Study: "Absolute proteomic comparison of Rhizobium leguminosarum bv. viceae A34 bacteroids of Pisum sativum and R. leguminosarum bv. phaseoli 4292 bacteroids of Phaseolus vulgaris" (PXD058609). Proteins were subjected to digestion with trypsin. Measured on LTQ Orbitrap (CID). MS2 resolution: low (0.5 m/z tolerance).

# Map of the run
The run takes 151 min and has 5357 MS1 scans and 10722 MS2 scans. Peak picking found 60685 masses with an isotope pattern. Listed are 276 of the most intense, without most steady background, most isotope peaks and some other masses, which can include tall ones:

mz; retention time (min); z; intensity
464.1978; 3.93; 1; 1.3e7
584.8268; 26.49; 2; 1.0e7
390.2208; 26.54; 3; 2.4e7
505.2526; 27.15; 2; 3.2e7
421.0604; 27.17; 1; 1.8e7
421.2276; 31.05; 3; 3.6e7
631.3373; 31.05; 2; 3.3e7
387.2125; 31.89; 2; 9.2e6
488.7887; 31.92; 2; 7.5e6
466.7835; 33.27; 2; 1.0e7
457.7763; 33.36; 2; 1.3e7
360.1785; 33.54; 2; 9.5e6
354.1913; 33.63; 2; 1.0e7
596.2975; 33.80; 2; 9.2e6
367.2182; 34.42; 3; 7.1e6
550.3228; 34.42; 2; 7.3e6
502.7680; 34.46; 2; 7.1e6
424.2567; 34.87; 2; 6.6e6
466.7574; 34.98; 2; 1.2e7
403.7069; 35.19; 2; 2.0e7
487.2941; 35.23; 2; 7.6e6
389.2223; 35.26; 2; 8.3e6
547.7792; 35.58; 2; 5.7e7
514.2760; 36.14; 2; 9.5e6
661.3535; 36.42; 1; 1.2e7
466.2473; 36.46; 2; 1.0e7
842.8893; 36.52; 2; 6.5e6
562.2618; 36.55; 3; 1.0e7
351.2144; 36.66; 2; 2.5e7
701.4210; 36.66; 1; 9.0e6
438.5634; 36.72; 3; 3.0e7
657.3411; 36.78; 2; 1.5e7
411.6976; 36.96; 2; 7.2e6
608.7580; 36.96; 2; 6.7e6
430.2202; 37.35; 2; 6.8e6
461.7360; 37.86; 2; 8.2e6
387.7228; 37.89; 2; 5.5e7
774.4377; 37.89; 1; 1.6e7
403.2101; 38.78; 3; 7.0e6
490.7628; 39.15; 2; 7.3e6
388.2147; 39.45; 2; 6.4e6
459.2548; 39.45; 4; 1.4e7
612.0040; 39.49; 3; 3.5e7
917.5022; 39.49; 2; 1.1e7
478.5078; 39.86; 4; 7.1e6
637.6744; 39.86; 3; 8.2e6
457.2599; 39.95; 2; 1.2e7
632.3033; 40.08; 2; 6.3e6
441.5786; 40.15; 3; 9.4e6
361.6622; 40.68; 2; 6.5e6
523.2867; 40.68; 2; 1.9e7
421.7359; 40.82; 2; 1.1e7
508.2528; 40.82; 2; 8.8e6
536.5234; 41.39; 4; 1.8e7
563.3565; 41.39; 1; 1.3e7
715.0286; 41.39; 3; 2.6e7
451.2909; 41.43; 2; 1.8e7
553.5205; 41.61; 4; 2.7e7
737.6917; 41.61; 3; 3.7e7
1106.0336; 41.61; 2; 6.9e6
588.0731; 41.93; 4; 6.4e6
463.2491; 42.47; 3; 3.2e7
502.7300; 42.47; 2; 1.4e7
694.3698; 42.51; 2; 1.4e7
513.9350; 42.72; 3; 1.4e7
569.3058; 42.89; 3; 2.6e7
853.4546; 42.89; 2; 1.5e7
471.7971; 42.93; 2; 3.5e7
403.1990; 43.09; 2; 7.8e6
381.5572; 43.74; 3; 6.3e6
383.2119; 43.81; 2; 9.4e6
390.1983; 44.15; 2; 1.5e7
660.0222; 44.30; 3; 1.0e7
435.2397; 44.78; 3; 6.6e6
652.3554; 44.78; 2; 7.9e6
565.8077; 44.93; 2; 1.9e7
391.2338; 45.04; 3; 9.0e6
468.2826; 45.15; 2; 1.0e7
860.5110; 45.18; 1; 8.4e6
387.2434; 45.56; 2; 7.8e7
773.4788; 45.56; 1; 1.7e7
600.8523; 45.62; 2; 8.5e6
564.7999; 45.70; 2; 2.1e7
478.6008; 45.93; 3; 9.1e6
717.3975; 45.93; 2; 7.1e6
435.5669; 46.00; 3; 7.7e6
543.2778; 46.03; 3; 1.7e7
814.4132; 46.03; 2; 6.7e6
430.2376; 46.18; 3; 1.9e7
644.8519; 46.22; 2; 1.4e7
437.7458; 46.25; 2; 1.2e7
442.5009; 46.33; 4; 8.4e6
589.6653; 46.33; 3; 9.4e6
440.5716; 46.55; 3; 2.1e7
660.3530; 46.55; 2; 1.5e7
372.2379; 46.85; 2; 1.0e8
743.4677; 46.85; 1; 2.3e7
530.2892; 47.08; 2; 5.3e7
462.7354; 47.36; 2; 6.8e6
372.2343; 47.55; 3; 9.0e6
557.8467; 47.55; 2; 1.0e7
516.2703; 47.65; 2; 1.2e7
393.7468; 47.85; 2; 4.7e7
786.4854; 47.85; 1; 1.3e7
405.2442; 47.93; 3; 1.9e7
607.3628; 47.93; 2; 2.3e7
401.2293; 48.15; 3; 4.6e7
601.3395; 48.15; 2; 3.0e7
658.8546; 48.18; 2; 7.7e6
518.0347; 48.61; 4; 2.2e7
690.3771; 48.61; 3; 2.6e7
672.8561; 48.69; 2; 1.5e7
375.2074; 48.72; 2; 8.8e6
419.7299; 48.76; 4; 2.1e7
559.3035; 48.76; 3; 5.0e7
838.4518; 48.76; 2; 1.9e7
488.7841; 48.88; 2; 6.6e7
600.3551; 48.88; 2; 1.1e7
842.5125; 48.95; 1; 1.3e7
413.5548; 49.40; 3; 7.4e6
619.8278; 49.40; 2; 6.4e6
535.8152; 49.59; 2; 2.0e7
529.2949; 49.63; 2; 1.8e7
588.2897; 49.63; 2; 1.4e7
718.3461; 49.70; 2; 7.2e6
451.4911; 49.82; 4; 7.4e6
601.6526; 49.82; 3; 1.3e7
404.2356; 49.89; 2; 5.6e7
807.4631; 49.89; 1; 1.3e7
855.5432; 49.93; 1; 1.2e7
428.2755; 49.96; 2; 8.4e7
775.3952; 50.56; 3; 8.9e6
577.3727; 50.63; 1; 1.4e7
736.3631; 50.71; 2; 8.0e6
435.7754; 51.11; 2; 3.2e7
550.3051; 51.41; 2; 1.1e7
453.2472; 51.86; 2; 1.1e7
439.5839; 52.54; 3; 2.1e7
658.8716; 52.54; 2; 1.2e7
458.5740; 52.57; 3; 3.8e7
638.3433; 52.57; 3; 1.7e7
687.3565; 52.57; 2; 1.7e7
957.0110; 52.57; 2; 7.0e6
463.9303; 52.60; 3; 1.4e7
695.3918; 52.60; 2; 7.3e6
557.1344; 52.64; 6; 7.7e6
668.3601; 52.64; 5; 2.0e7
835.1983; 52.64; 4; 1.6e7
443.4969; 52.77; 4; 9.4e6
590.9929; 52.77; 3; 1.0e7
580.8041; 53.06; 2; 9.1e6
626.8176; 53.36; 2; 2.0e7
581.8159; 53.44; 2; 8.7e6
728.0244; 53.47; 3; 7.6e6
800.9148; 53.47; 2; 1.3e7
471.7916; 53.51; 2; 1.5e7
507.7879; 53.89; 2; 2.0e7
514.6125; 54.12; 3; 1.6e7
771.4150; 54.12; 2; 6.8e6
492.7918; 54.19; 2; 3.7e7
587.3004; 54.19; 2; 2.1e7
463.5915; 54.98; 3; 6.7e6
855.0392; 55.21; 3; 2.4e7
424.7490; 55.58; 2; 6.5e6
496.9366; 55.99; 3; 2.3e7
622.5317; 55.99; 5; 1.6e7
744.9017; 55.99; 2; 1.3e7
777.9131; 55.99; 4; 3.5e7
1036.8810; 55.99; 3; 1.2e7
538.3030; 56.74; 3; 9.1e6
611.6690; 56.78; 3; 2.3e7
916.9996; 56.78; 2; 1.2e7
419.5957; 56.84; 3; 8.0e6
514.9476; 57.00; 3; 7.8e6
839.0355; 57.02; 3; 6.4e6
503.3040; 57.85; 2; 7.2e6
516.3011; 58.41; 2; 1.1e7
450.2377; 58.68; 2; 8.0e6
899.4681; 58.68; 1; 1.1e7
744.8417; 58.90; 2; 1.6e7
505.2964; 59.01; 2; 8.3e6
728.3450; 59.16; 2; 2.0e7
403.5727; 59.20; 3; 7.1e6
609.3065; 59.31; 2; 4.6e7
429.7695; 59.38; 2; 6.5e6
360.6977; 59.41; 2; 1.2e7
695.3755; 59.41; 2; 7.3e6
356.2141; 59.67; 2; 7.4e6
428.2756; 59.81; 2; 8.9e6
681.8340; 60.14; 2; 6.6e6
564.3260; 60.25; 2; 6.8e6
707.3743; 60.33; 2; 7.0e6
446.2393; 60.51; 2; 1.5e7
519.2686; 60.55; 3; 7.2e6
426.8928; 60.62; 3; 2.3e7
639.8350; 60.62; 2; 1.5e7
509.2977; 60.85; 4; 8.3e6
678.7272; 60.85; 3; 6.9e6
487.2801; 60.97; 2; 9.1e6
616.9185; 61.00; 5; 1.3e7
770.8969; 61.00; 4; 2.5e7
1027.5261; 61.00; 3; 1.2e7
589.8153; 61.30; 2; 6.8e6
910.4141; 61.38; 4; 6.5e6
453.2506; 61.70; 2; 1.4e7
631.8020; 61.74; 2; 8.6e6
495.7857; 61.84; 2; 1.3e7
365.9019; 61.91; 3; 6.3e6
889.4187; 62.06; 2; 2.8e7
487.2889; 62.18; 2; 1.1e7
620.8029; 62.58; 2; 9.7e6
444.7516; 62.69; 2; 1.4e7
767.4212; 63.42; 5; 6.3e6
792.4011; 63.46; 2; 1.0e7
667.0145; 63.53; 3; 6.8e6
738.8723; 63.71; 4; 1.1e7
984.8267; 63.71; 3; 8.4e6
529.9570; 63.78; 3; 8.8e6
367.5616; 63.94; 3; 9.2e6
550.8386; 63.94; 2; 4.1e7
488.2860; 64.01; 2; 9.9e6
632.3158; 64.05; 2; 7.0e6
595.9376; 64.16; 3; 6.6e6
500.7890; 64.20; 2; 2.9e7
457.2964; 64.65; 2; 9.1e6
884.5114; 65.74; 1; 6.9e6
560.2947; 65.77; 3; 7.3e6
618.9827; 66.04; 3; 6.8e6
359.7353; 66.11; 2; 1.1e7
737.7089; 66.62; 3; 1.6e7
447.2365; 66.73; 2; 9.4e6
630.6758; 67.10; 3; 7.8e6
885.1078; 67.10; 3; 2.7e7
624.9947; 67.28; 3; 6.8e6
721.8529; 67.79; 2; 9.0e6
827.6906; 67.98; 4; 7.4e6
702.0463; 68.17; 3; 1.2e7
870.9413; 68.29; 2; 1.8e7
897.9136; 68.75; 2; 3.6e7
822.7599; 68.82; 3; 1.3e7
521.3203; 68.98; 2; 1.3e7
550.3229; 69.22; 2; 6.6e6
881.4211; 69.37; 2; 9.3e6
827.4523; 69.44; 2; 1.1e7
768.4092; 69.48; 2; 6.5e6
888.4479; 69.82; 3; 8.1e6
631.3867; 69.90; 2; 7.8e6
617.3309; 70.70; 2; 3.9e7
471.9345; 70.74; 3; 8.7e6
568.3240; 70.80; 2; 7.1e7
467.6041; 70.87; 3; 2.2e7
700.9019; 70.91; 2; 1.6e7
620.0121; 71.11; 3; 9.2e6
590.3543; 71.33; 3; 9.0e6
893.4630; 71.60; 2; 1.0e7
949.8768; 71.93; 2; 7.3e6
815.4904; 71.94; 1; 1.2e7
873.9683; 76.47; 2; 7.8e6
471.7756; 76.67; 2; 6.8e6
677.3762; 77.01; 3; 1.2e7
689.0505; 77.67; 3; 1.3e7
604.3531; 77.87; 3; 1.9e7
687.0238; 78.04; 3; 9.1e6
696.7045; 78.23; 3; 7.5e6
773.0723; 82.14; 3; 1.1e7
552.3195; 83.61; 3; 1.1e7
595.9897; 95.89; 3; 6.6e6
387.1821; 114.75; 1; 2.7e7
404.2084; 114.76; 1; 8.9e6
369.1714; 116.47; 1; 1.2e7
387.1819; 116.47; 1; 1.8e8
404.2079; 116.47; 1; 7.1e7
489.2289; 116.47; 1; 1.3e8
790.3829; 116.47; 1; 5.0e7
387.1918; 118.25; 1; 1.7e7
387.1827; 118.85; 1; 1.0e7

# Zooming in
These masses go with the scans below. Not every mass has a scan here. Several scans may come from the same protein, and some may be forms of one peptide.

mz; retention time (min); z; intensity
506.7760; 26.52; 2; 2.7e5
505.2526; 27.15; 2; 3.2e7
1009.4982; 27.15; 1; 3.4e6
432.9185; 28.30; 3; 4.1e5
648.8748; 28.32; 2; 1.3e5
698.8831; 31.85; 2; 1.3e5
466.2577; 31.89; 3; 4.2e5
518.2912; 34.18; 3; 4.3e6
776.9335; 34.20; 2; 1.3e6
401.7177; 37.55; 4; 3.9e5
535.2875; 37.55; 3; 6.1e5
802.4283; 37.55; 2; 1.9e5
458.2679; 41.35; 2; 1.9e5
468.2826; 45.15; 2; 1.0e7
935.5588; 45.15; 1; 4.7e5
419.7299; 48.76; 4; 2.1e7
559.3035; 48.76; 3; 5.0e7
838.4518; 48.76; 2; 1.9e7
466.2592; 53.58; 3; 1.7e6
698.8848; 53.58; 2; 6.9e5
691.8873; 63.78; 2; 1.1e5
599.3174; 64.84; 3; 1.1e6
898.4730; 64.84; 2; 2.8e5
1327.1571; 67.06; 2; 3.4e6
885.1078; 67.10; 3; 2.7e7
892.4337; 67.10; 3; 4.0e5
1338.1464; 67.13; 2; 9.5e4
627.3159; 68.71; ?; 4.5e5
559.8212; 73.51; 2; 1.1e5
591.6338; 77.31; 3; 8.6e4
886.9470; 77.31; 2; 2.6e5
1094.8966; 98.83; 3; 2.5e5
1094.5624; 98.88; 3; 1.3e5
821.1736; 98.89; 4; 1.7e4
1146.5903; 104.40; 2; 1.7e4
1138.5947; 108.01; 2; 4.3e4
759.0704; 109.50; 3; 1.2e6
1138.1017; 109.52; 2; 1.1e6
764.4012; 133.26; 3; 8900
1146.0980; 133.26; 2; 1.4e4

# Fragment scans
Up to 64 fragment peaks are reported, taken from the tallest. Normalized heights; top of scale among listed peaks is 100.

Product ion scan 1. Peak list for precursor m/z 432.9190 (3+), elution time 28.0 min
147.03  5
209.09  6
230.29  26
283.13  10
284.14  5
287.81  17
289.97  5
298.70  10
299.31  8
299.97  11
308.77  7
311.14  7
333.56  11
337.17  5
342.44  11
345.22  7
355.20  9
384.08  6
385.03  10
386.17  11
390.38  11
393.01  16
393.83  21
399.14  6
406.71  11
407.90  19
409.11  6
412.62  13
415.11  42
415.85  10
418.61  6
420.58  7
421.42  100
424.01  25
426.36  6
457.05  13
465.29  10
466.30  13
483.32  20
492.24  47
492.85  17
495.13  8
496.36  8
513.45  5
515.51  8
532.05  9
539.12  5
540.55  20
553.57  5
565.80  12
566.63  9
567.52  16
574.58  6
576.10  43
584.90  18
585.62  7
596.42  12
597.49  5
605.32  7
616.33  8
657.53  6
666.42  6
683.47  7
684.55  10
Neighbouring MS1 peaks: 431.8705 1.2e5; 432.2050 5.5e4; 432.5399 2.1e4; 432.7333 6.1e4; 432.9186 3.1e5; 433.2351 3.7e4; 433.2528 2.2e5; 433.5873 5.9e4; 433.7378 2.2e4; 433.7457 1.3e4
Peptide matches:
1) KRVETSLQHAK, 0.99
From: Phasin (GGE66_006090, A0A7W9ZYB1)
Interpreted peaks: b10++ (576.10); b9++ (540.55); y4+ (483.32); b7++ (407.90); y10++ (584.90); y7++ (393.01); y5+ (596.42); y6++ or b6-H2O++ (342.44); y5++ or b5-H2O++ (298.70); y4-H2O+ (465.29); y3+ (355.20); b4-NH3+ (496.36); y5+ iso1 (597.49); b4+ (513.45); y1+ (147.03); y3-H2O+ (337.17)

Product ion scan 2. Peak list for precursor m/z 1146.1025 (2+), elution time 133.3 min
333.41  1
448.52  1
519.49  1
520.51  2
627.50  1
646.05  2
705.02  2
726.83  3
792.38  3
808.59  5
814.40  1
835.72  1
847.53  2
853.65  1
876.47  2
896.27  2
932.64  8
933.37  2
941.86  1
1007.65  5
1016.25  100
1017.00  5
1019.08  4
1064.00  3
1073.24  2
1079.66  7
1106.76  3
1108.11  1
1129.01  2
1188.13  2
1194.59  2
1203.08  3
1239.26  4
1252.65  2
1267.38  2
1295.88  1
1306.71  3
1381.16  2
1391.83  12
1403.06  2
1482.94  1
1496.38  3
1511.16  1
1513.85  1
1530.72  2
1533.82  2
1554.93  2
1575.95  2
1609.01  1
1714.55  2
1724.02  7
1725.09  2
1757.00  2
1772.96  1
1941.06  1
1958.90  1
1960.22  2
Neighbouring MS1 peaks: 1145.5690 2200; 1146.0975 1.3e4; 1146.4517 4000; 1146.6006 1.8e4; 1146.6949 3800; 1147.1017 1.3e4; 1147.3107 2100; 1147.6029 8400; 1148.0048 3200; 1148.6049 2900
Peptide matches:
1) M[Oxidation]LPPILETTSLFGNELWWK, 0.90
From: Phasin (GGE66_006090, A0A7W9ZYB1)
Interpreted peaks: y17++ (1016.25); y7+ (932.64); y8+ (1079.66); y14+ (1724.02); b7-H2O+ (792.38); y14+ iso1 (1725.09); b11-H2O+ (1194.59)

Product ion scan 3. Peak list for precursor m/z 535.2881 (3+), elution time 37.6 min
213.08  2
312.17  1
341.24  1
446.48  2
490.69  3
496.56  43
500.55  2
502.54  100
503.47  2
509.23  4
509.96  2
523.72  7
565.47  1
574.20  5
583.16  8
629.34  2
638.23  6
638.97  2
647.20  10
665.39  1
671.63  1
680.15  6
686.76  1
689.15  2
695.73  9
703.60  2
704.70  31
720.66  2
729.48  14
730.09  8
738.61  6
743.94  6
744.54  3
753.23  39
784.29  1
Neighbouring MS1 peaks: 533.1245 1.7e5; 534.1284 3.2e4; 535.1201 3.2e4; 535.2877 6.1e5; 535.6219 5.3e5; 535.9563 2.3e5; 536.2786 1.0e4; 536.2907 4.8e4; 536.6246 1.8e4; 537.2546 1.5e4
Peptide matches:
1) VPDQFGASVEKGNKK, 0.99
From: Phasin (GGE66_006090, A0A7W9ZYB1)
Interpreted peaks: y14+++ (502.54); y14++ (753.23); y13++ (704.70); b14++ (729.48); y12++ (647.20); y13-H2O++ or y13-NH3++ (695.73); y11++ (583.16); y14-H2O++ (743.94); y10++ (509.23)

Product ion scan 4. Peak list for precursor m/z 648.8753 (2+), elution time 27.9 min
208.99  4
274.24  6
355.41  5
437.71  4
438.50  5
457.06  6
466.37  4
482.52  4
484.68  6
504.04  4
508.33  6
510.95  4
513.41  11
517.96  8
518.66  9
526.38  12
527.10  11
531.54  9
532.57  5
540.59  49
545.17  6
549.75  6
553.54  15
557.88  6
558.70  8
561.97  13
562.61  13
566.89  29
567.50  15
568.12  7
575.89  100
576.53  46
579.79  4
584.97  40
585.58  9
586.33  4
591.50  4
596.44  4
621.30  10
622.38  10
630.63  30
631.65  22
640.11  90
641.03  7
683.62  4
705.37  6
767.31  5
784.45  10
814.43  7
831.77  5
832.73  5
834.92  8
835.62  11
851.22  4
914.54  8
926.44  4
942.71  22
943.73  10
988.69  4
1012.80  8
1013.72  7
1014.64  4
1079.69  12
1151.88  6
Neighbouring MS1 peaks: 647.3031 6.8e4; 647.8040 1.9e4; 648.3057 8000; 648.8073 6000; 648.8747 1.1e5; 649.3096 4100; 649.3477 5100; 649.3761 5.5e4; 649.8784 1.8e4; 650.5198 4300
The same neutral mass as scan 1, at another charge and at about the same time. Shared peaks include scan 1's b4+, b9++, y3+ and y10++.
Peptide matches:
1) KRVETSLQHAK, 0.99
From: Phasin (GGE66_006090, A0A7W9ZYB1)
Interpreted peaks: b10++ or y10-H2O++ (575.89); p-H2O++ (640.11); b9++ (540.59); y10++ (584.97); b8+ (942.71); b9+ (1079.69); b4+ (513.41); y7+ (784.45); b8+ iso1 (943.73); y9+ (1012.80); b7+ (814.43); y3+ (355.41); y4-NH3+ (466.37)

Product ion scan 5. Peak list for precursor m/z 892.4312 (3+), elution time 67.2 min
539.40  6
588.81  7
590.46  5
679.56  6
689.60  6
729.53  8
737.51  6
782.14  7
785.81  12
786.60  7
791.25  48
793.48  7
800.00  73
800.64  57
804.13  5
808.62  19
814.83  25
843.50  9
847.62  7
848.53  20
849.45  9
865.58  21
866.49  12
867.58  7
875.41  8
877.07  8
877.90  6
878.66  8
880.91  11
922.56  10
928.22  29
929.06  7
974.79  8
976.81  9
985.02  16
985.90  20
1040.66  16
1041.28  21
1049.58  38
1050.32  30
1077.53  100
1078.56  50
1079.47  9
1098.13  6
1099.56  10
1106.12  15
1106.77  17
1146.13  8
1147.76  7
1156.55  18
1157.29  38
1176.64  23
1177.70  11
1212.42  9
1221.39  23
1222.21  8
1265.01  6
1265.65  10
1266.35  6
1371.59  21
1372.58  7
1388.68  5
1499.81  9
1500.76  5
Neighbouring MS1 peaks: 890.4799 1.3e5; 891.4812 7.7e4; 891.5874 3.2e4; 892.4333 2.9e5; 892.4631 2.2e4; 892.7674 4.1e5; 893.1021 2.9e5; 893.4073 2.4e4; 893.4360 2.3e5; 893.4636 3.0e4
Peptide matches:
1) SFETIENPGSSSLKVPDQFGASVEK plus a sodium ion in place of a proton (+21.982 Da), site not determined, 0.90
From: Phasin (GGE66_006090, A0A7W9ZYB1)
Interpreted peaks: y10+ (1077.53); b15++ (800.00); y10+ iso1 (1078.56); y20++ (1049.58); y11+ (1176.64); y23++ (1221.39); b13+ (1371.59); y8+ (865.58); b16++ or y8-NH3+ (848.53); y22++ (1156.55); y20-H2O++ (1040.66); y21++ (1106.12); y8+ iso1 (866.49); y11+ iso1 (1177.70); b8-H2O+ (922.56); b7+ (843.50); b14+ (1499.81); b6+ (729.53); y11++ (588.81); b13+ iso1 (1372.58); y22-H2O++ (1147.76); y7+ (737.51); b24++ (1265.01); y10++ (539.40); y6+ (590.46); b14+ iso1 (1500.76)

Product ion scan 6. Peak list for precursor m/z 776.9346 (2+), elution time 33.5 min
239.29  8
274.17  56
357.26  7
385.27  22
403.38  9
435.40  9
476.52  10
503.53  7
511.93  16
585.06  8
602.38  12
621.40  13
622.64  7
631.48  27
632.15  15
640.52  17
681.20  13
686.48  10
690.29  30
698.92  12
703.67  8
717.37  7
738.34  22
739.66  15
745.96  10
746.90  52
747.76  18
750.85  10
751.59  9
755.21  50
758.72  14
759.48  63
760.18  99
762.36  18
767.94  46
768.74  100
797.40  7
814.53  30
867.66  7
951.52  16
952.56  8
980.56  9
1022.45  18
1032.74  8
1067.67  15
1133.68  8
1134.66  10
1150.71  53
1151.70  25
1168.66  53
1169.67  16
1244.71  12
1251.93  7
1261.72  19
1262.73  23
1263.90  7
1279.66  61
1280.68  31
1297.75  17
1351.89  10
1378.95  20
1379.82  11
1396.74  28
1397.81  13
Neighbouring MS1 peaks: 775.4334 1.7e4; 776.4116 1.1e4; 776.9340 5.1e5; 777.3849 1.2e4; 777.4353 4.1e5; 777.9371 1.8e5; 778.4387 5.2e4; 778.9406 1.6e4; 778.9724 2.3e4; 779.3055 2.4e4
Peptide matches:
1) RVETSLQHAKEVR, 0.99
From: Phasin (GGE66_006090, A0A7W9ZYB1)
Interpreted peaks: p-NH3++ (768.74); b11+ (1279.66); y2+ (274.17); y10+ (1168.66); b10+ (1150.71); p-H2O++ (767.94); b11+ iso1 (1280.68); b7+ (814.53); y12+ (1396.74); b10+ iso1 (1151.70); b11-NH3+ (1262.73); b3+ (385.27); b11-H2O+ (1261.72); b9+ (1022.45); b11++ or y11-H2O++ (640.52); y11+ (1297.75); b9++ (511.93); b8+ (951.52); y10+ iso1 (1169.67); y9+ (1067.67); y12+ iso1 (1397.81); y12++ (698.92); y5+ (602.38); b6+ (686.48); y3+ (403.38); y8+ (980.56); b8+ iso1 (952.56); b2-NH3+ (239.29); b10-NH3+ (1133.68); y10++ (585.06); b7-NH3+ (797.40); a3+ (357.26); y7+ (867.66); b11-NH3+ iso1 (1263.90)

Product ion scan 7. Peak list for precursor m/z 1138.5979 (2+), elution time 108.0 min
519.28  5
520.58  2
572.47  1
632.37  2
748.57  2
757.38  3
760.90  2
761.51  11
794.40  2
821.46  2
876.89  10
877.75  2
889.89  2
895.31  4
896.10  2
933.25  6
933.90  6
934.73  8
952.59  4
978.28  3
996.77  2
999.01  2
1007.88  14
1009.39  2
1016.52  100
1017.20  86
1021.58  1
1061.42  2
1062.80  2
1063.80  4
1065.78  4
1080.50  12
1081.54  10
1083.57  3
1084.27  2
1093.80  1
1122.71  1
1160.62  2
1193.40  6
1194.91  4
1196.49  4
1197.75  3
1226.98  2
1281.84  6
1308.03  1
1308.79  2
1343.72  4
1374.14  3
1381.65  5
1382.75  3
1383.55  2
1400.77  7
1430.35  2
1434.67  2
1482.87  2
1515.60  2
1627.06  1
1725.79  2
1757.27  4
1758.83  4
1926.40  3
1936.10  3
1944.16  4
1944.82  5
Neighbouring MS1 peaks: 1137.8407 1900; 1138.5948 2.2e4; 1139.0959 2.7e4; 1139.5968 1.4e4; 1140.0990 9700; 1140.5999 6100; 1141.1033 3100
Peptide matches:
1) MLPPILETTSLFGN[Deamidated]ELWWK, 0.99
From: Phasin (GGE66_006090, A0A7W9ZYB1)
Interpreted peaks: y17++ (1016.52); y17-H2O++ or y17-NH3++ (1007.88); y8+ (1080.50); y5+ (761.51); y8+ iso1 (1081.54); b13+ (1400.77); y7+ (933.25); y9+ (1193.40); y3+ (519.28); y11+ (1381.65); b12+ (1343.72); b11+ (1196.49); b17+ (1944.16); b8+ (895.31); b10+ (1083.57); b14+ (1515.60); b7+ (794.40); b9+ (996.77); y4+ (632.37)

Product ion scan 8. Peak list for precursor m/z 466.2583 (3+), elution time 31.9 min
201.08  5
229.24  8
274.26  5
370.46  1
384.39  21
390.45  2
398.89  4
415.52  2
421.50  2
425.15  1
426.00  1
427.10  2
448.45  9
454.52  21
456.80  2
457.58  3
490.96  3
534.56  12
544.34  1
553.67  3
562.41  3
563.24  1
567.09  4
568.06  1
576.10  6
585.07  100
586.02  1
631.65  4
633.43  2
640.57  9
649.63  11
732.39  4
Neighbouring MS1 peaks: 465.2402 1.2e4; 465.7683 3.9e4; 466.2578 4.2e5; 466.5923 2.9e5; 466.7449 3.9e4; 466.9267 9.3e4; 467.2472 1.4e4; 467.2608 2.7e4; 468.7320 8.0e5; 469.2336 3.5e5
Against scan 6, the neutral mass is about 156.10 Da lighter. The peaks in common include scan 6's y2+ and y10++. Moved by the same mass: that scan's b3+ to 229.24 (b2+ here).
Peptide matches:
1) VETSLQHAKEVR, 0.99
From: Phasin (GGE66_006090, A0A7W9ZYB1)
Interpreted peaks: y10++ (585.07); y10-H2O+++ (384.39); y9++ (534.56); y11++ (649.63); y11-H2O++ (640.57); b2+ (229.24); a2+ (201.08); y2+ (274.26); b10++ (562.41); y8++ (490.96)

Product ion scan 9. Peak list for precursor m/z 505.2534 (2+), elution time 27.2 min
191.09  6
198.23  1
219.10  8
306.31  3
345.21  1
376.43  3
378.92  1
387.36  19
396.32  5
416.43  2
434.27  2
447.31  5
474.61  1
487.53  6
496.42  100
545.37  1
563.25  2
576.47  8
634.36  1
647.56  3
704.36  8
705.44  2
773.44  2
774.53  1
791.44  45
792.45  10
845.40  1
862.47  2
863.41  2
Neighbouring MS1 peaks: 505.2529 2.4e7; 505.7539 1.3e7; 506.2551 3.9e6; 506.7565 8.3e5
Peptide matches:
1) FASGAEATQK, 0.99
From: Phasin (GGE66_006090, A0A7W9ZYB1)
Interpreted peaks: p-H2O++ (496.42); y8+ (791.44); y8-H2O++ (387.36); y8+ iso1 (792.45); b2+ (219.10); y5+ (576.47); y7+ (704.36); a2+ (191.09); y4+ (447.31); y8++ (396.32); b3+ (306.31); y3+ (376.43); y9+ (862.47); b5+ (434.27); y8-H2O+ (773.44); y7+ iso1 (705.44); b6+ (563.25); b4-H2O+ (345.21); y8-H2O+ iso1 (774.53); b7+ (634.36)

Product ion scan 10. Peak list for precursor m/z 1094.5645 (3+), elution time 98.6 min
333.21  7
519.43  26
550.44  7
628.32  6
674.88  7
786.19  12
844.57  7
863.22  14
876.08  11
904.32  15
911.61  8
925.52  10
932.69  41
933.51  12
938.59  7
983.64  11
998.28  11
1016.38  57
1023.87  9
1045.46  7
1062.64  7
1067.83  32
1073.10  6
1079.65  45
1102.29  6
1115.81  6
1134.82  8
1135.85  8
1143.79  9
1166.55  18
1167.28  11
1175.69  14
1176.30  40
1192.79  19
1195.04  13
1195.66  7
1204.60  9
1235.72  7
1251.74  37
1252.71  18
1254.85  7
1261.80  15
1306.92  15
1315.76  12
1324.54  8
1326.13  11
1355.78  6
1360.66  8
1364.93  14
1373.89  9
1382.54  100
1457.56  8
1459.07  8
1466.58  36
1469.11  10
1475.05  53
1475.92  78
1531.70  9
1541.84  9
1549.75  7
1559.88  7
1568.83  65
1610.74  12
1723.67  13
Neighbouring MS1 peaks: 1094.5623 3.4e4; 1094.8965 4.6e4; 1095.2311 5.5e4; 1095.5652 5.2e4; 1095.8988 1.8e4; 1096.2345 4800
Relative to scan 2, this peptide measures about 990.48 Da heavier. Recurring here: that scan's y7+, y8+ and y17++.
Peptide matches:
1) FASGAEATQKM[Oxidation]LPPILETTSLFGNELWWK, 0.99
From: Phasin (GGE66_006090, A0A7W9ZYB1)
Interpreted peaks: b26++ (1382.54); y17++ (1016.38); b27++ (1475.05); y8+ (1079.65); y7+ (932.69); b12+ (1251.74); b27-H2O++ (1466.58); y3+ (519.43); y9+ (1192.79); b12+ iso1 (1252.71); b22++ or y9-NH3+ (1175.69); y22-H2O++ (1315.76); y13+ (1610.74); y7+ iso1 (933.51); b25++ (1326.13); b15-NH3+ (1541.84); b23++ (1204.60); y23++ (1360.66); y2+ (333.21); b13++ (674.88); y8-NH3+ (1062.64); b21++ (1102.29)

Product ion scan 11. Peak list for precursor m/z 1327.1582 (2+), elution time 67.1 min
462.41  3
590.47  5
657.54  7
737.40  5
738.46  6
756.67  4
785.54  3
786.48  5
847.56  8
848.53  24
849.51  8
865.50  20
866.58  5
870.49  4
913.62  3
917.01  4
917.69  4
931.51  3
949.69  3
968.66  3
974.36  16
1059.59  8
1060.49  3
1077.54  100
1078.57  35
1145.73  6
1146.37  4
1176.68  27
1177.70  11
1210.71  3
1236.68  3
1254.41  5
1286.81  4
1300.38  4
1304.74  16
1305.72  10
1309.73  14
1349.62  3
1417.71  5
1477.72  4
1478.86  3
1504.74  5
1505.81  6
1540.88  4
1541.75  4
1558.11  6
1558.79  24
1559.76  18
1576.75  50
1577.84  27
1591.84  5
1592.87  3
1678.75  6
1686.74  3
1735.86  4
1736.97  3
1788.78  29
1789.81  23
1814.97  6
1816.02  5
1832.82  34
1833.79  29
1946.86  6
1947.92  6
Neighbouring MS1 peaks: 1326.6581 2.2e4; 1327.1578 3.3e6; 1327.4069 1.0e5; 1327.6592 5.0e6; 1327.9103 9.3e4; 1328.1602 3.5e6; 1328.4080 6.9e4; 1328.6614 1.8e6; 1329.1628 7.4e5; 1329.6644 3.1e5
Against scan 5, the neutral mass is about 21.97 Da lighter. The peaks in common include that scan's y6+, y7+, y8+, y10+ and y11+. Moved by the same mass, divided by the ion's charge: scan 5's b13+ to 1349.62, b14+ to 1477.72, y22++ to 1145.73.
Peptide matches:
1) SFETIENPGSSSLKVPDQFGASVEK, 0.99
From: Phasin (GGE66_006090, A0A7W9ZYB1)
Interpreted peaks: y10+ (1077.54); b15+ (1576.75); y10+ iso1 (1078.57); y18+ (1832.82); b17+ (1788.78); y18+ iso1 (1833.79); b15+ iso1 (1577.84); y11+ (1176.68); y8-NH3+ (848.53); b15-H2O+ (1558.79); b17+ iso1 (1789.81); y8+ (865.50); y12+ (1304.74); y19++ (974.36); y11+ iso1 (1177.70); y12+ iso1 (1305.72); y8-H2O+ (847.56); y10-H2O+ (1059.59); y8-NH3+ iso1 (849.51); y18-H2O+ (1814.97); y22++ (1145.73); y19+ (1946.86); y19+ iso1 (1947.92); y16+ (1678.75); y14+ iso1 (1505.81); y6+ (590.47); y13+ (1417.71); y7+ (737.40); y14+ (1504.74); y8+ iso1 (866.58); y15+ (1591.84); y18++ (917.01); y17+ (1735.86); y12-H2O+ (1286.81); b14+ (1477.72); y17+ iso1 (1736.97); b14+ iso1 (1478.86); y15+ iso1 (1592.87); y4+ (462.41); b13+ (1349.62); b12+ (1236.68)

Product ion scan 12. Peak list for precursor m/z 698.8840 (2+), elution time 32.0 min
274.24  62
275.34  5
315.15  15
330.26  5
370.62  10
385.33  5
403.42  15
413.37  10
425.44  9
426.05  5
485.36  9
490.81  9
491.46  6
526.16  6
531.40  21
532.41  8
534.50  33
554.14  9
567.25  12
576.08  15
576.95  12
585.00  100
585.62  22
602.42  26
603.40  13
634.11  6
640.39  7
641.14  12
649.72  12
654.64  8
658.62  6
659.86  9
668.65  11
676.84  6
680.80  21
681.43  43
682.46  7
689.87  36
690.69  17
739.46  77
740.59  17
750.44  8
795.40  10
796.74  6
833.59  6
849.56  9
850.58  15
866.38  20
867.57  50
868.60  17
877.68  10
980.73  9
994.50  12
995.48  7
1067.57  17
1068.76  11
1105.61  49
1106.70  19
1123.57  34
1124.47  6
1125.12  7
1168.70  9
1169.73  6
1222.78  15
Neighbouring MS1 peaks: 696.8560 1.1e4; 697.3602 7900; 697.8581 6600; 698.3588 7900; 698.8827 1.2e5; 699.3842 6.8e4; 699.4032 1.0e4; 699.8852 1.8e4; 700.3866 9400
The same neutral mass as scan 8, in a different charge state and at about the same time. Shared peaks include that scan's y2+, y8++, y9++ and y10++.
Peptide matches:
1) VETSLQHAKEVR, 0.99
From: Phasin (GGE66_006090, A0A7W9ZYB1)
Interpreted peaks: y10++ (585.00); y6+ (739.46); y2+ (274.24); y7+ (867.57); b10-H2O+ (1105.61); p-H2O++ (689.87); b10+ (1123.57); y9++ (534.50); y5+ (602.42); y4+ (531.40); b8+ (866.38); b10-H2O+ iso1 (1106.70); y6+ iso1 (740.59); y7+ iso1 (868.60); y9+ (1067.57); y3+ (403.42); b11+ (1222.78); y5+ iso1 (603.40); b9+ (994.50); y9+ iso1 (1068.76); b7+ (795.40); y8++ (490.81); y10+ (1168.70); y8+ (980.73); y7-H2O+ (849.56); y4+ iso1 (532.41); b6-H2O+ (640.39); b9+ iso1 (995.48); b10+ iso1 (1124.47); y10+ iso1 (1169.73); y3-H2O+ (385.33); b3+ (330.26)

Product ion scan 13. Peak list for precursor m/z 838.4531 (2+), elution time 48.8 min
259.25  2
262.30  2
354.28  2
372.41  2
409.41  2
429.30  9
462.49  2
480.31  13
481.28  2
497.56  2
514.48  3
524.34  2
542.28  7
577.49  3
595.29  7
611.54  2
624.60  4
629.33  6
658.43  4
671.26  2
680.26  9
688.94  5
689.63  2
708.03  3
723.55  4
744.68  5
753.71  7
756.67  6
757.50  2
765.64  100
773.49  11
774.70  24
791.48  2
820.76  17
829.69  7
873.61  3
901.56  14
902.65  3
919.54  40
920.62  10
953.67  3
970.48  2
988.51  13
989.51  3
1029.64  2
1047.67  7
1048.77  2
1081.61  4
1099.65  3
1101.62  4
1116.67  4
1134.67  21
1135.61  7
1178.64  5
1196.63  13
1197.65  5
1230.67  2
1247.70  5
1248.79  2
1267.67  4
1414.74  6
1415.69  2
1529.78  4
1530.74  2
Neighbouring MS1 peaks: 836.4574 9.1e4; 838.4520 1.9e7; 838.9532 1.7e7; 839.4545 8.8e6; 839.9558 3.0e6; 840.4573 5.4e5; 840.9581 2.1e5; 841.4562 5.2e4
Peptide matches:
1) AVEEISKPVKDAFDK, 0.99
From: Phasin (GGE66_006090, A0A7W9ZYB1)
Interpreted peaks: b14++ (765.64); y8+ (919.54); y10+ (1134.67); y8-H2O+ (901.56); b11+ (1196.63); y4+ (480.31); y8+ iso1 (920.62); b4+ (429.30); y5+ (595.29); b5+ (542.28); y9+ (1047.67); y10+ iso1 (1135.61); b13+ (1414.74); b6+ (629.33); y12++ (688.94); b11-H2O+ (1178.64); b11+ iso1 (1197.65); y11+ (1247.70); y10-H2O+ (1116.67); b14+ (1529.78); b12+ (1267.67); y11++ (624.60); b10+ (1081.61); y8-H2O+ iso1 (902.65); b9+ (953.67); b14+ iso1 (1530.74); y9+ iso1 (1048.77); y2+ (262.30); y9-H2O+ (1029.64); y11+ iso1 (1248.79); y11-NH3+ (1230.67); b13+ iso1 (1415.69); y4+ iso1 (481.28)

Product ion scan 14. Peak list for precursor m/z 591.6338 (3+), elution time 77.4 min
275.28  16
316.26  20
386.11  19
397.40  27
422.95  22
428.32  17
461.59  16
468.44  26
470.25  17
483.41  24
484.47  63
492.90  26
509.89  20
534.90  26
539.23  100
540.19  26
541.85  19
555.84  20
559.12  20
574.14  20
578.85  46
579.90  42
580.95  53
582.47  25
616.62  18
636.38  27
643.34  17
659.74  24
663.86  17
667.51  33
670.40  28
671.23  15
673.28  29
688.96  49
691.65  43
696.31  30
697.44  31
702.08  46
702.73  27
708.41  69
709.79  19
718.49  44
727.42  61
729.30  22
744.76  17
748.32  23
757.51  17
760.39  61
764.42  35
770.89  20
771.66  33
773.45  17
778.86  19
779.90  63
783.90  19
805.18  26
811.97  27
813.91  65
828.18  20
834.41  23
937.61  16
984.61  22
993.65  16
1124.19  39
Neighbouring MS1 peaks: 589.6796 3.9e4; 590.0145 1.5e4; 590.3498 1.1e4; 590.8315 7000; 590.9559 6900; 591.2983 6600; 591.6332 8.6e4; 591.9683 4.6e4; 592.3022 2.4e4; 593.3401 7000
Peptide matches:
1) TIAALQADAEASFSHLQ, 0.99
From: Phasin (GGE66_006090, A0A7W9ZYB1)
Interpreted peaks: b16++ (813.91); y15++ (779.90); y4+ (484.47); b14++ (688.96); y6+ (718.49); b13-H2O++ (636.38); y3+ (397.40); b10++ (492.90); b10+ (984.61); y5++ (316.26); b5+ (470.25); b15++ (757.51); b9++ (428.32); y14++ (744.76)

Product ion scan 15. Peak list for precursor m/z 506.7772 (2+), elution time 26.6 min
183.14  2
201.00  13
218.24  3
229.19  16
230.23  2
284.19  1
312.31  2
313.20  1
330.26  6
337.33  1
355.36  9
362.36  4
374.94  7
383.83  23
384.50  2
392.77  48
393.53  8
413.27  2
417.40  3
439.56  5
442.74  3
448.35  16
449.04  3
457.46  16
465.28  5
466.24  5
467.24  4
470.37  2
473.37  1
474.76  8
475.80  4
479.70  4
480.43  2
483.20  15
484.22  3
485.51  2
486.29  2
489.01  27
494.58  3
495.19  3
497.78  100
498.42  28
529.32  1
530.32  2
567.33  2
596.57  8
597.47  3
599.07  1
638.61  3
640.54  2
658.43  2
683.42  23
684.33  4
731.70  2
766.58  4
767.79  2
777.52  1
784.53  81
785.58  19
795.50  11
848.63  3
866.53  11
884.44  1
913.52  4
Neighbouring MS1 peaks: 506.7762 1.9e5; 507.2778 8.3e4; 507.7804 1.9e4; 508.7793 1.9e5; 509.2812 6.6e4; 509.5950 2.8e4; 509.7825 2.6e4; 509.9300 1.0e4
Compared with scan 1, the neutral mass is about 284.20 Da lighter. Recurring here: scan 1's y3+, y5+ and y7++. Moved by the same mass: that scan's b4+ to 229.19 (b2+ here).
Peptide matches:
1) VETSLQHAK, 0.99
From: Phasin (GGE66_006090, A0A7W9ZYB1)
Interpreted peaks: p-H2O++ (497.78); y7+ (784.53); y7++ (392.77); y6+ (683.42); y7-H2O++ (383.83); y7+ iso1 (785.58); b2+ (229.19); y8-H2O++ (448.35); y8++ (457.46); b8+ (866.53); b7+ (795.50); y3+ (355.36); y5+ (596.57); b3+ (330.26); y6+ iso1 (684.33); y7-H2O+ (766.58); y8+ (913.52); y2+ (218.24); y5+ iso1 (597.47); b8-H2O+ (848.63); b4+ (417.40); b3-H2O+ (312.31); b6+ (658.43); b6-H2O+ (640.54); b5+ (530.32); b7-H2O+ (777.52)

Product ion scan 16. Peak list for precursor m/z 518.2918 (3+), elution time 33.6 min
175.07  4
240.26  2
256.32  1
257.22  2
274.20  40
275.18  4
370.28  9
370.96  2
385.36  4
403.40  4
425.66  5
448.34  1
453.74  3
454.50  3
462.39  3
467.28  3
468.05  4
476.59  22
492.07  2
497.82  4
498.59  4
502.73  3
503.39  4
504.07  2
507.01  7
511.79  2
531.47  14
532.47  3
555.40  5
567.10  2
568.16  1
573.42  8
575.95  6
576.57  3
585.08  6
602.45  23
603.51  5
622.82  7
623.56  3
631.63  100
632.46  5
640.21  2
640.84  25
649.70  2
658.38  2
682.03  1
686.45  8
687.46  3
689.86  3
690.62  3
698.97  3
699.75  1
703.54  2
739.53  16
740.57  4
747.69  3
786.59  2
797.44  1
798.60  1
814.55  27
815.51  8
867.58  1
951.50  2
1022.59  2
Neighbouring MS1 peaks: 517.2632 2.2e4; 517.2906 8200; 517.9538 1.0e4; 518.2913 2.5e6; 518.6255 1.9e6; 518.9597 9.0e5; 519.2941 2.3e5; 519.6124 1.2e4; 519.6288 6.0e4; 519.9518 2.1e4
Same neutral mass as scan 6, at another charge and at about the same time. The peaks in common include scan 6's b7+, b9+, y2+, y3+, y5+, y7+, y10++ and y12++.
Peptide matches:
1) RVETSLQHAKEVR, 0.99
From: Phasin (GGE66_006090, A0A7W9ZYB1)
Interpreted peaks: b11-H2O++ (631.63); y2+ (274.20); b7+ (814.55); y5+ (602.45); b8++ (476.59); y6+ (739.53); y4+ (531.47); y6++ (370.28); b7+ iso1 (815.51); b6+ (686.45); b5+ (573.42); y10++ (585.08); b5-H2O+ (555.40); y5+ iso1 (603.51); y6+ iso1 (740.57); y3+ (403.40); y12++ (698.97); y4+ iso1 (532.47); b6+ iso1 (687.46); b9+ (1022.59); y7+ (867.58)

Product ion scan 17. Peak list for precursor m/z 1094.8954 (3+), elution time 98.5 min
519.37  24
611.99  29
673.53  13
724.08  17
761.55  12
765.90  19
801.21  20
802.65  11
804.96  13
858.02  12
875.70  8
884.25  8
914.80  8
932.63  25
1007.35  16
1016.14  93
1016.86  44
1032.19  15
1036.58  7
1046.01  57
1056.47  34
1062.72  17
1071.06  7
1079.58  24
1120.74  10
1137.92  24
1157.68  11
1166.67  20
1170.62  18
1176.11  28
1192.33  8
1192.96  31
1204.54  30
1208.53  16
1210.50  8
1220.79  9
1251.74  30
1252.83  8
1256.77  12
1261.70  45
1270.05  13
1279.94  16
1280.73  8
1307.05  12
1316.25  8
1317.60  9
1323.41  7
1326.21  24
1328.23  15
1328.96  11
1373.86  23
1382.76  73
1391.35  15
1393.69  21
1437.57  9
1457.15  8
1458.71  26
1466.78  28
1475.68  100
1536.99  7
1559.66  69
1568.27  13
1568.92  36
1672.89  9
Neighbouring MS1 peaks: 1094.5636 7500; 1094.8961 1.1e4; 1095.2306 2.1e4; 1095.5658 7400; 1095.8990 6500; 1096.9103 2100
Against scan 10, the neutral mass is about 0.99 Da heavier. Recurring here: scan 10's b23++, b25++, b26++, y3+, y7+, y8+, y9+ and y17++.
Peptide matches:
1) FASGAEATQ[Deamidated]KM[Oxidation]LPPILETTSLFGNELWWK, 0.75
From: Phasin (GGE66_006090, A0A7W9ZYB1), if the peptide is right
Interpreted peaks: b27++ (1475.68); y17++ (1016.14); b26++ (1382.76); b20++ or y28+++ (1046.01); b24++ (1261.70); y9+ (1192.96); b23++ (1204.54); b22++ (1176.11); b27-H2O++ (1466.78); y7+ (932.63); y8+ (1079.58); b25++ (1326.21); y3+ (519.37); b26-H2O++ (1373.86); b14++ (724.08); y10+ (1279.94); y17-H2O++ (1007.35); y28++ (1568.27); y5+ (761.55); b16+ (1672.89); y22+++ (884.25); y22-H2O++ (1316.25); y20++ (1210.50); y6+ (875.70)

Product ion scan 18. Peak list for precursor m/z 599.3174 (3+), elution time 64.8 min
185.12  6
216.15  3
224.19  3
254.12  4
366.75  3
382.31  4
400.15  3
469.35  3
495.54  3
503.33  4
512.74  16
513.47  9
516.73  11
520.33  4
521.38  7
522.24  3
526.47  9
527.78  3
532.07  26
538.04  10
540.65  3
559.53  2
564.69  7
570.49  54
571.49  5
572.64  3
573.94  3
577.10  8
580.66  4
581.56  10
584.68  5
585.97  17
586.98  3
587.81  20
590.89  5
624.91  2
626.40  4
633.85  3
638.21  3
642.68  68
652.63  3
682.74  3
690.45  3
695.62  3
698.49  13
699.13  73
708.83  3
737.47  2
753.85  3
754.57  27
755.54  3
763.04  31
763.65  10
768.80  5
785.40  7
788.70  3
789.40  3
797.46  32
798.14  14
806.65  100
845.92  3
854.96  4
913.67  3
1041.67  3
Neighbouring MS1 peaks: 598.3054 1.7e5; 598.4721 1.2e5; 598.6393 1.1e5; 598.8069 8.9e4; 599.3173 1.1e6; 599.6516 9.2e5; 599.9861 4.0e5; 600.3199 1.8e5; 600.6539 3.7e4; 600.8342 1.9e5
Peptide matches:
1) SPSQILEQQSTFFRK, 0.99
From: Phasin (GGE66_006090, A0A7W9ZYB1)
Interpreted peaks: y13++ (806.65); y11++ (699.13); y10++ (642.68); y14+++ (570.49); y13-H2O++ (797.46); y12++ (763.04); y9++ (585.97); y8-H2O++ or y8-NH3++ (512.74); y5+ (698.49); y13+++ (538.04); b5+ (513.47); y9-H2O++ (577.10); y8++ (521.38); y6+ (785.40); b2+ (185.12); b6+ (626.40); b3-H2O+ (254.12); b4-H2O+ (382.31); y14++ (854.96); b4+ (400.15); y7+ (913.67); y8+ (1041.67); b7-H2O+ (737.47)

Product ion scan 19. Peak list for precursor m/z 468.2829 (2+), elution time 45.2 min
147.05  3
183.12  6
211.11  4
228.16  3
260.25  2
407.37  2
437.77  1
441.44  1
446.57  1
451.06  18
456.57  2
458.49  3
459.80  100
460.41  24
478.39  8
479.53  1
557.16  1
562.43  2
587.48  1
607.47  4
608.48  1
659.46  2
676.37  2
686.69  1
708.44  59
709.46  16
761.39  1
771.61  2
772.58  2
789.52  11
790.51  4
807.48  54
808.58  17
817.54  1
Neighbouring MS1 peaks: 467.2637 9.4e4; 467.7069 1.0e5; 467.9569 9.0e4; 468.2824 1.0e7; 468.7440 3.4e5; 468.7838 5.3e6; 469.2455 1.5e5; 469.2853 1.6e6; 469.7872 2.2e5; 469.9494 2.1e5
Peptide matches:
1) KVTEAFLK, 0.99
From: Phasin (GGE66_006090, A0A7W9ZYB1)
Interpreted peaks: y6+ (708.44); y7+ (807.48); y7+ iso1 (808.58); y6+ iso1 (709.46); b7+ (789.52); y4+ (478.39); b2-NH3+ (211.11); y5+ (607.47); b4+ (458.49); y1+ (147.05); b2+ (228.16); b6+ (676.37); b7-H2O+ (771.61); y3+ (407.37); b6-NH3+ (659.46); y2+ (260.25); y5+ iso1 (608.48); y4+ iso1 (479.53)

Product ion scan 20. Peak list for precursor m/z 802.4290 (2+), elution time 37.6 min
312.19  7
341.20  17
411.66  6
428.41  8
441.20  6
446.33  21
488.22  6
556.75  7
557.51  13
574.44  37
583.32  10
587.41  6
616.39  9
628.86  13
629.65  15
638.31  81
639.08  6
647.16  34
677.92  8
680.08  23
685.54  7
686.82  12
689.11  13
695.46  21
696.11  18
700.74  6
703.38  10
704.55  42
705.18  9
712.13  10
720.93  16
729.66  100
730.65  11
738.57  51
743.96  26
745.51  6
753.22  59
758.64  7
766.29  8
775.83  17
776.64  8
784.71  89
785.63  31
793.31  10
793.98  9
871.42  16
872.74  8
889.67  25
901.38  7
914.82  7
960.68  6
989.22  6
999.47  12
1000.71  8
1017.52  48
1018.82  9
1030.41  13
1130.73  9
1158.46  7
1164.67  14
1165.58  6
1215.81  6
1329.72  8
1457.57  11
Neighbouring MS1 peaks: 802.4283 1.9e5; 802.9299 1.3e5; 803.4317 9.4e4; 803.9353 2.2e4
Same neutral mass as scan 3, in a different charge state and at about the same time. Shared peaks include scan 3's b14++, y12++, y13++ and y14++.
Peptide matches:
1) VPDQFGASVEKGNKK, 0.99
From: Phasin (GGE66_006090, A0A7W9ZYB1)
Interpreted peaks: b14++ (729.66); y14++ (753.22); y10+ (1017.52); y13++ (704.55); y5+ (574.44); y12++ (647.16); y8+ (889.67); y4+ (446.33); y11+ (1164.67); y5-NH3+ (557.51); b10+ (1030.41); b14+ (1457.57); y6+ (703.38); p-H2O++ (793.31); a6+ (616.39); y4-H2O+ (428.41); b13+ (1329.72); b3+ (312.19); b9+ (901.38); y6-H2O+ (685.54); b11+ (1158.46); b12+ (1215.81); y9+ (960.68); b5+ (587.41); y11+ iso1 (1165.58)

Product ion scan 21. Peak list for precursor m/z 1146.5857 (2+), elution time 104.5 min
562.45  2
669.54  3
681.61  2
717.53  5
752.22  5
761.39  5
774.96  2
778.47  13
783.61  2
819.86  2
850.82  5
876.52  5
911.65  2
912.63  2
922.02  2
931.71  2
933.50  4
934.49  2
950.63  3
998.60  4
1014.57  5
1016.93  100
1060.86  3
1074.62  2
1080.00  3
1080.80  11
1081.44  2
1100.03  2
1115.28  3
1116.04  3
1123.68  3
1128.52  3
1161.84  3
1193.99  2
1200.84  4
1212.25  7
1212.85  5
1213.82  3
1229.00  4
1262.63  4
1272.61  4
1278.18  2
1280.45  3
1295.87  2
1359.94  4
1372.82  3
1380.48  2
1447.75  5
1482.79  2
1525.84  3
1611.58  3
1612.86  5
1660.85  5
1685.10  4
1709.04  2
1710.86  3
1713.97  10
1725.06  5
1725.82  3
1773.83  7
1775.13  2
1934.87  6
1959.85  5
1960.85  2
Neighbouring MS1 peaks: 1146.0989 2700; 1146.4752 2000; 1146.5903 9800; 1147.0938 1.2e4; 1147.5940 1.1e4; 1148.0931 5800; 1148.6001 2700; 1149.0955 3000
Against scan 7, the neutral mass is about 15.98 Da heavier. The peaks in common include scan 7's y5+, y7+, y8+ and y17++. Moved by the same mass: scan 7's b8+ to 911.65, b11+ to 1212.85, b12+ to 1359.94, b17+ to 1959.85.
Peptide matches:
1) M[Oxidation]LPPILETTSLFGN[Deamidated]ELWWK, 0.98
From: Phasin (GGE66_006090, A0A7W9ZYB1)
Interpreted peaks: y17++ (1016.93); y8+ (1080.80); b16+ (1773.83); y14+ (1725.06); y5+ (761.39); y6+ (876.52); b15+ (1660.85); b11+ (1212.85); b17+ (1959.85); y7+ (933.50); b12+ (1359.94); y10-H2O+ (1262.63); b11+ iso1 (1213.82); b8+ (911.65); b6+ (681.61); y12+ (1482.79); y7+ iso1 (934.49); b17+ iso1 (1960.85)

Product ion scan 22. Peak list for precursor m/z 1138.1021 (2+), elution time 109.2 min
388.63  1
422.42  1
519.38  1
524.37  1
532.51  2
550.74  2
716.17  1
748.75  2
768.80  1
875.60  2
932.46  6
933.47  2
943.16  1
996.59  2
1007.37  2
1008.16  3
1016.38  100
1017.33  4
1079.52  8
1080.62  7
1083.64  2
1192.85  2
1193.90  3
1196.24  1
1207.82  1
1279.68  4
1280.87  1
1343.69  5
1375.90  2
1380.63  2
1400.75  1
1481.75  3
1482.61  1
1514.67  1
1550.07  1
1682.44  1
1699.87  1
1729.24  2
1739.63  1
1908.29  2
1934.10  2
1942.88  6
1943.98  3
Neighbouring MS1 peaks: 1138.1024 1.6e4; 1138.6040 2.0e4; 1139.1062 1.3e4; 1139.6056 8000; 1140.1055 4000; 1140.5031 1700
Against scan 7, the neutral mass is about 0.99 Da lighter. Recurring here: that scan's b9+, b10+, b12+, b13+ and y17++.
Peptide matches:
1) MLPPILETTSLFGNELWWK, 0.99
From: Phasin (GGE66_006090, A0A7W9ZYB1)
Interpreted peaks: y17++ (1016.38); y8+ (1079.52); y8+ iso1 (1080.62); y7+ (932.46); b17+ (1942.88); b12+ (1343.69); y10+ (1279.68); b17+ iso1 (1943.98); y12+ (1481.75); y6+ (875.60); y7+ iso1 (933.47); y9+ (1192.85); b9+ (996.59); b10+ (1083.64); b13+ (1400.75); y10+ iso1 (1280.87); y12+ iso1 (1482.61)

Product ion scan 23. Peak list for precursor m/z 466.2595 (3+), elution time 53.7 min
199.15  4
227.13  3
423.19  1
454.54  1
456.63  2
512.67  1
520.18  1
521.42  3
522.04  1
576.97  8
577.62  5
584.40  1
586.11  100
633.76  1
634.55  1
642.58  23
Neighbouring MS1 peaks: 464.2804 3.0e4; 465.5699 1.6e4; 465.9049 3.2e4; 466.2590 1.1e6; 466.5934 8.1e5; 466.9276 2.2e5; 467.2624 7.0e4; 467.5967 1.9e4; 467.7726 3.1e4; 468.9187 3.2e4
Against scan 18, this peptide measures about 399.17 Da lighter. Shared peaks include that scan's y8++, y9++ and y10++. Shifted by that mass: scan 18's b6+ to 227.13 (b2+ here).
Peptide matches:
1) ILEQQSTFFRK, 0.85
From: Phasin (GGE66_006090, A0A7W9ZYB1)
Interpreted peaks: y9++ (586.11); y10++ (642.58); y9-H2O++ (576.97); y9-NH3++ (577.62); a2+ (199.15); b2+ (227.13); y8++ (521.42)

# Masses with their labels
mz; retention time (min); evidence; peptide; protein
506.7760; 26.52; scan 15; VETSLQHAK; Phasin (A0A7W9ZYB1)
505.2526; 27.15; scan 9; FASGAEATQK; Phasin (A0A7W9ZYB1)
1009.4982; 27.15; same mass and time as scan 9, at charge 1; FASGAEATQK; Phasin (A0A7W9ZYB1)
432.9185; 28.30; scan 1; KRVETSLQHAK; Phasin (A0A7W9ZYB1)
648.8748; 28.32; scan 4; KRVETSLQHAK; Phasin (A0A7W9ZYB1)
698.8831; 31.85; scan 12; VETSLQHAKEVR; Phasin (A0A7W9ZYB1)
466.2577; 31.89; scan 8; VETSLQHAKEVR; Phasin (A0A7W9ZYB1)
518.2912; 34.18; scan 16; RVETSLQHAKEVR; Phasin (A0A7W9ZYB1)
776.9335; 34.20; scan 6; RVETSLQHAKEVR; Phasin (A0A7W9ZYB1)
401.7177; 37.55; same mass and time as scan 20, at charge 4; VPDQFGASVEKGNKK; Phasin (A0A7W9ZYB1)
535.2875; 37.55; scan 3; VPDQFGASVEKGNKK; Phasin (A0A7W9ZYB1)
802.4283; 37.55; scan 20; VPDQFGASVEKGNKK; Phasin (A0A7W9ZYB1)
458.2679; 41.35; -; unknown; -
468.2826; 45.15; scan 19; KVTEAFLK; Phasin (A0A7W9ZYB1)
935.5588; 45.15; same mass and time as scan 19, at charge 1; KVTEAFLK; Phasin (A0A7W9ZYB1)
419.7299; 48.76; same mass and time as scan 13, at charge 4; AVEEISKPVKDAFDK; Phasin (A0A7W9ZYB1)
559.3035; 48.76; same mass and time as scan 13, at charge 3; AVEEISKPVKDAFDK; Phasin (A0A7W9ZYB1)
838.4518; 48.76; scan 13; AVEEISKPVKDAFDK; Phasin (A0A7W9ZYB1)
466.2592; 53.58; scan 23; ILEQQSTFFRK; Phasin (A0A7W9ZYB1)
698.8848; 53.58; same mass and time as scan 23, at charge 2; ILEQQSTFFRK; Phasin (A0A7W9ZYB1)
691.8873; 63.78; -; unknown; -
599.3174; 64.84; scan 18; SPSQILEQQSTFFRK; Phasin (A0A7W9ZYB1)
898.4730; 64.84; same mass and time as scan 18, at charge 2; SPSQILEQQSTFFRK; Phasin (A0A7W9ZYB1)
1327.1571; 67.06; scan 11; SFETIENPGSSSLKVPDQFGASVEK; Phasin (A0A7W9ZYB1)
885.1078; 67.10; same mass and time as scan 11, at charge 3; SFETIENPGSSSLKVPDQFGASVEK; Phasin (A0A7W9ZYB1)
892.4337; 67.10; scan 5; SFETIENPGSSSLKVPDQFGASVEK, carrying a sodium ion in place of a proton (+21.982 Da) at an undetermined site; Phasin (A0A7W9ZYB1)
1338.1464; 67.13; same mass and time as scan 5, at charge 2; SFETIENPGSSSLKVPDQFGASVEK with a sodium ion in place of a proton (+21.982 Da); the site is not settled; Phasin (A0A7W9ZYB1)
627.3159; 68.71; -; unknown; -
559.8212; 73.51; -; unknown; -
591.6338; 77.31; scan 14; TIAALQADAEASFSHLQ; Phasin (A0A7W9ZYB1)
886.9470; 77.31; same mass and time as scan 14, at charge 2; TIAALQADAEASFSHLQ; Phasin (A0A7W9ZYB1)
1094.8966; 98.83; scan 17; FASGAEATQ[Deamidated]KM[Oxidation]LPPILETTSLFGNELWWK (uncertain); Phasin (A0A7W9ZYB1), if the peptide is right
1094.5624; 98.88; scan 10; FASGAEATQKM[Oxidation]LPPILETTSLFGNELWWK; Phasin (A0A7W9ZYB1)
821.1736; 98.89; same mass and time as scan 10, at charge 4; FASGAEATQKM[Oxidation]LPPILETTSLFGNELWWK; Phasin (A0A7W9ZYB1)
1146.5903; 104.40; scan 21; M[Oxidation]LPPILETTSLFGN[Deamidated]ELWWK; Phasin (A0A7W9ZYB1)
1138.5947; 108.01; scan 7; MLPPILETTSLFGN[Deamidated]ELWWK; Phasin (A0A7W9ZYB1)
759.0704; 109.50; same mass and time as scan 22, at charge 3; MLPPILETTSLFGNELWWK; Phasin (A0A7W9ZYB1)
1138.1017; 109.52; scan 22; MLPPILETTSLFGNELWWK; Phasin (A0A7W9ZYB1)
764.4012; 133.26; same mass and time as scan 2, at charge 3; M[Oxidation]LPPILETTSLFGNELWWK; Phasin (A0A7W9ZYB1)
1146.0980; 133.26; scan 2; M[Oxidation]LPPILETTSLFGNELWWK; Phasin (A0A7W9ZYB1)

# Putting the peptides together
- Scans 1, 2, 3, 4, 5, 6, 7, 8, 9, 10, 11, 12, 13, 14, 15, 16, 18, 19, 20, 21, 22 and 23: 14 peptides of Phasin (GGE66_006090, A0A7W9ZYB1). These scans cover residues 8-89, 96-123 and 129-143 of its 151 residues. Scan 17 may belong here too.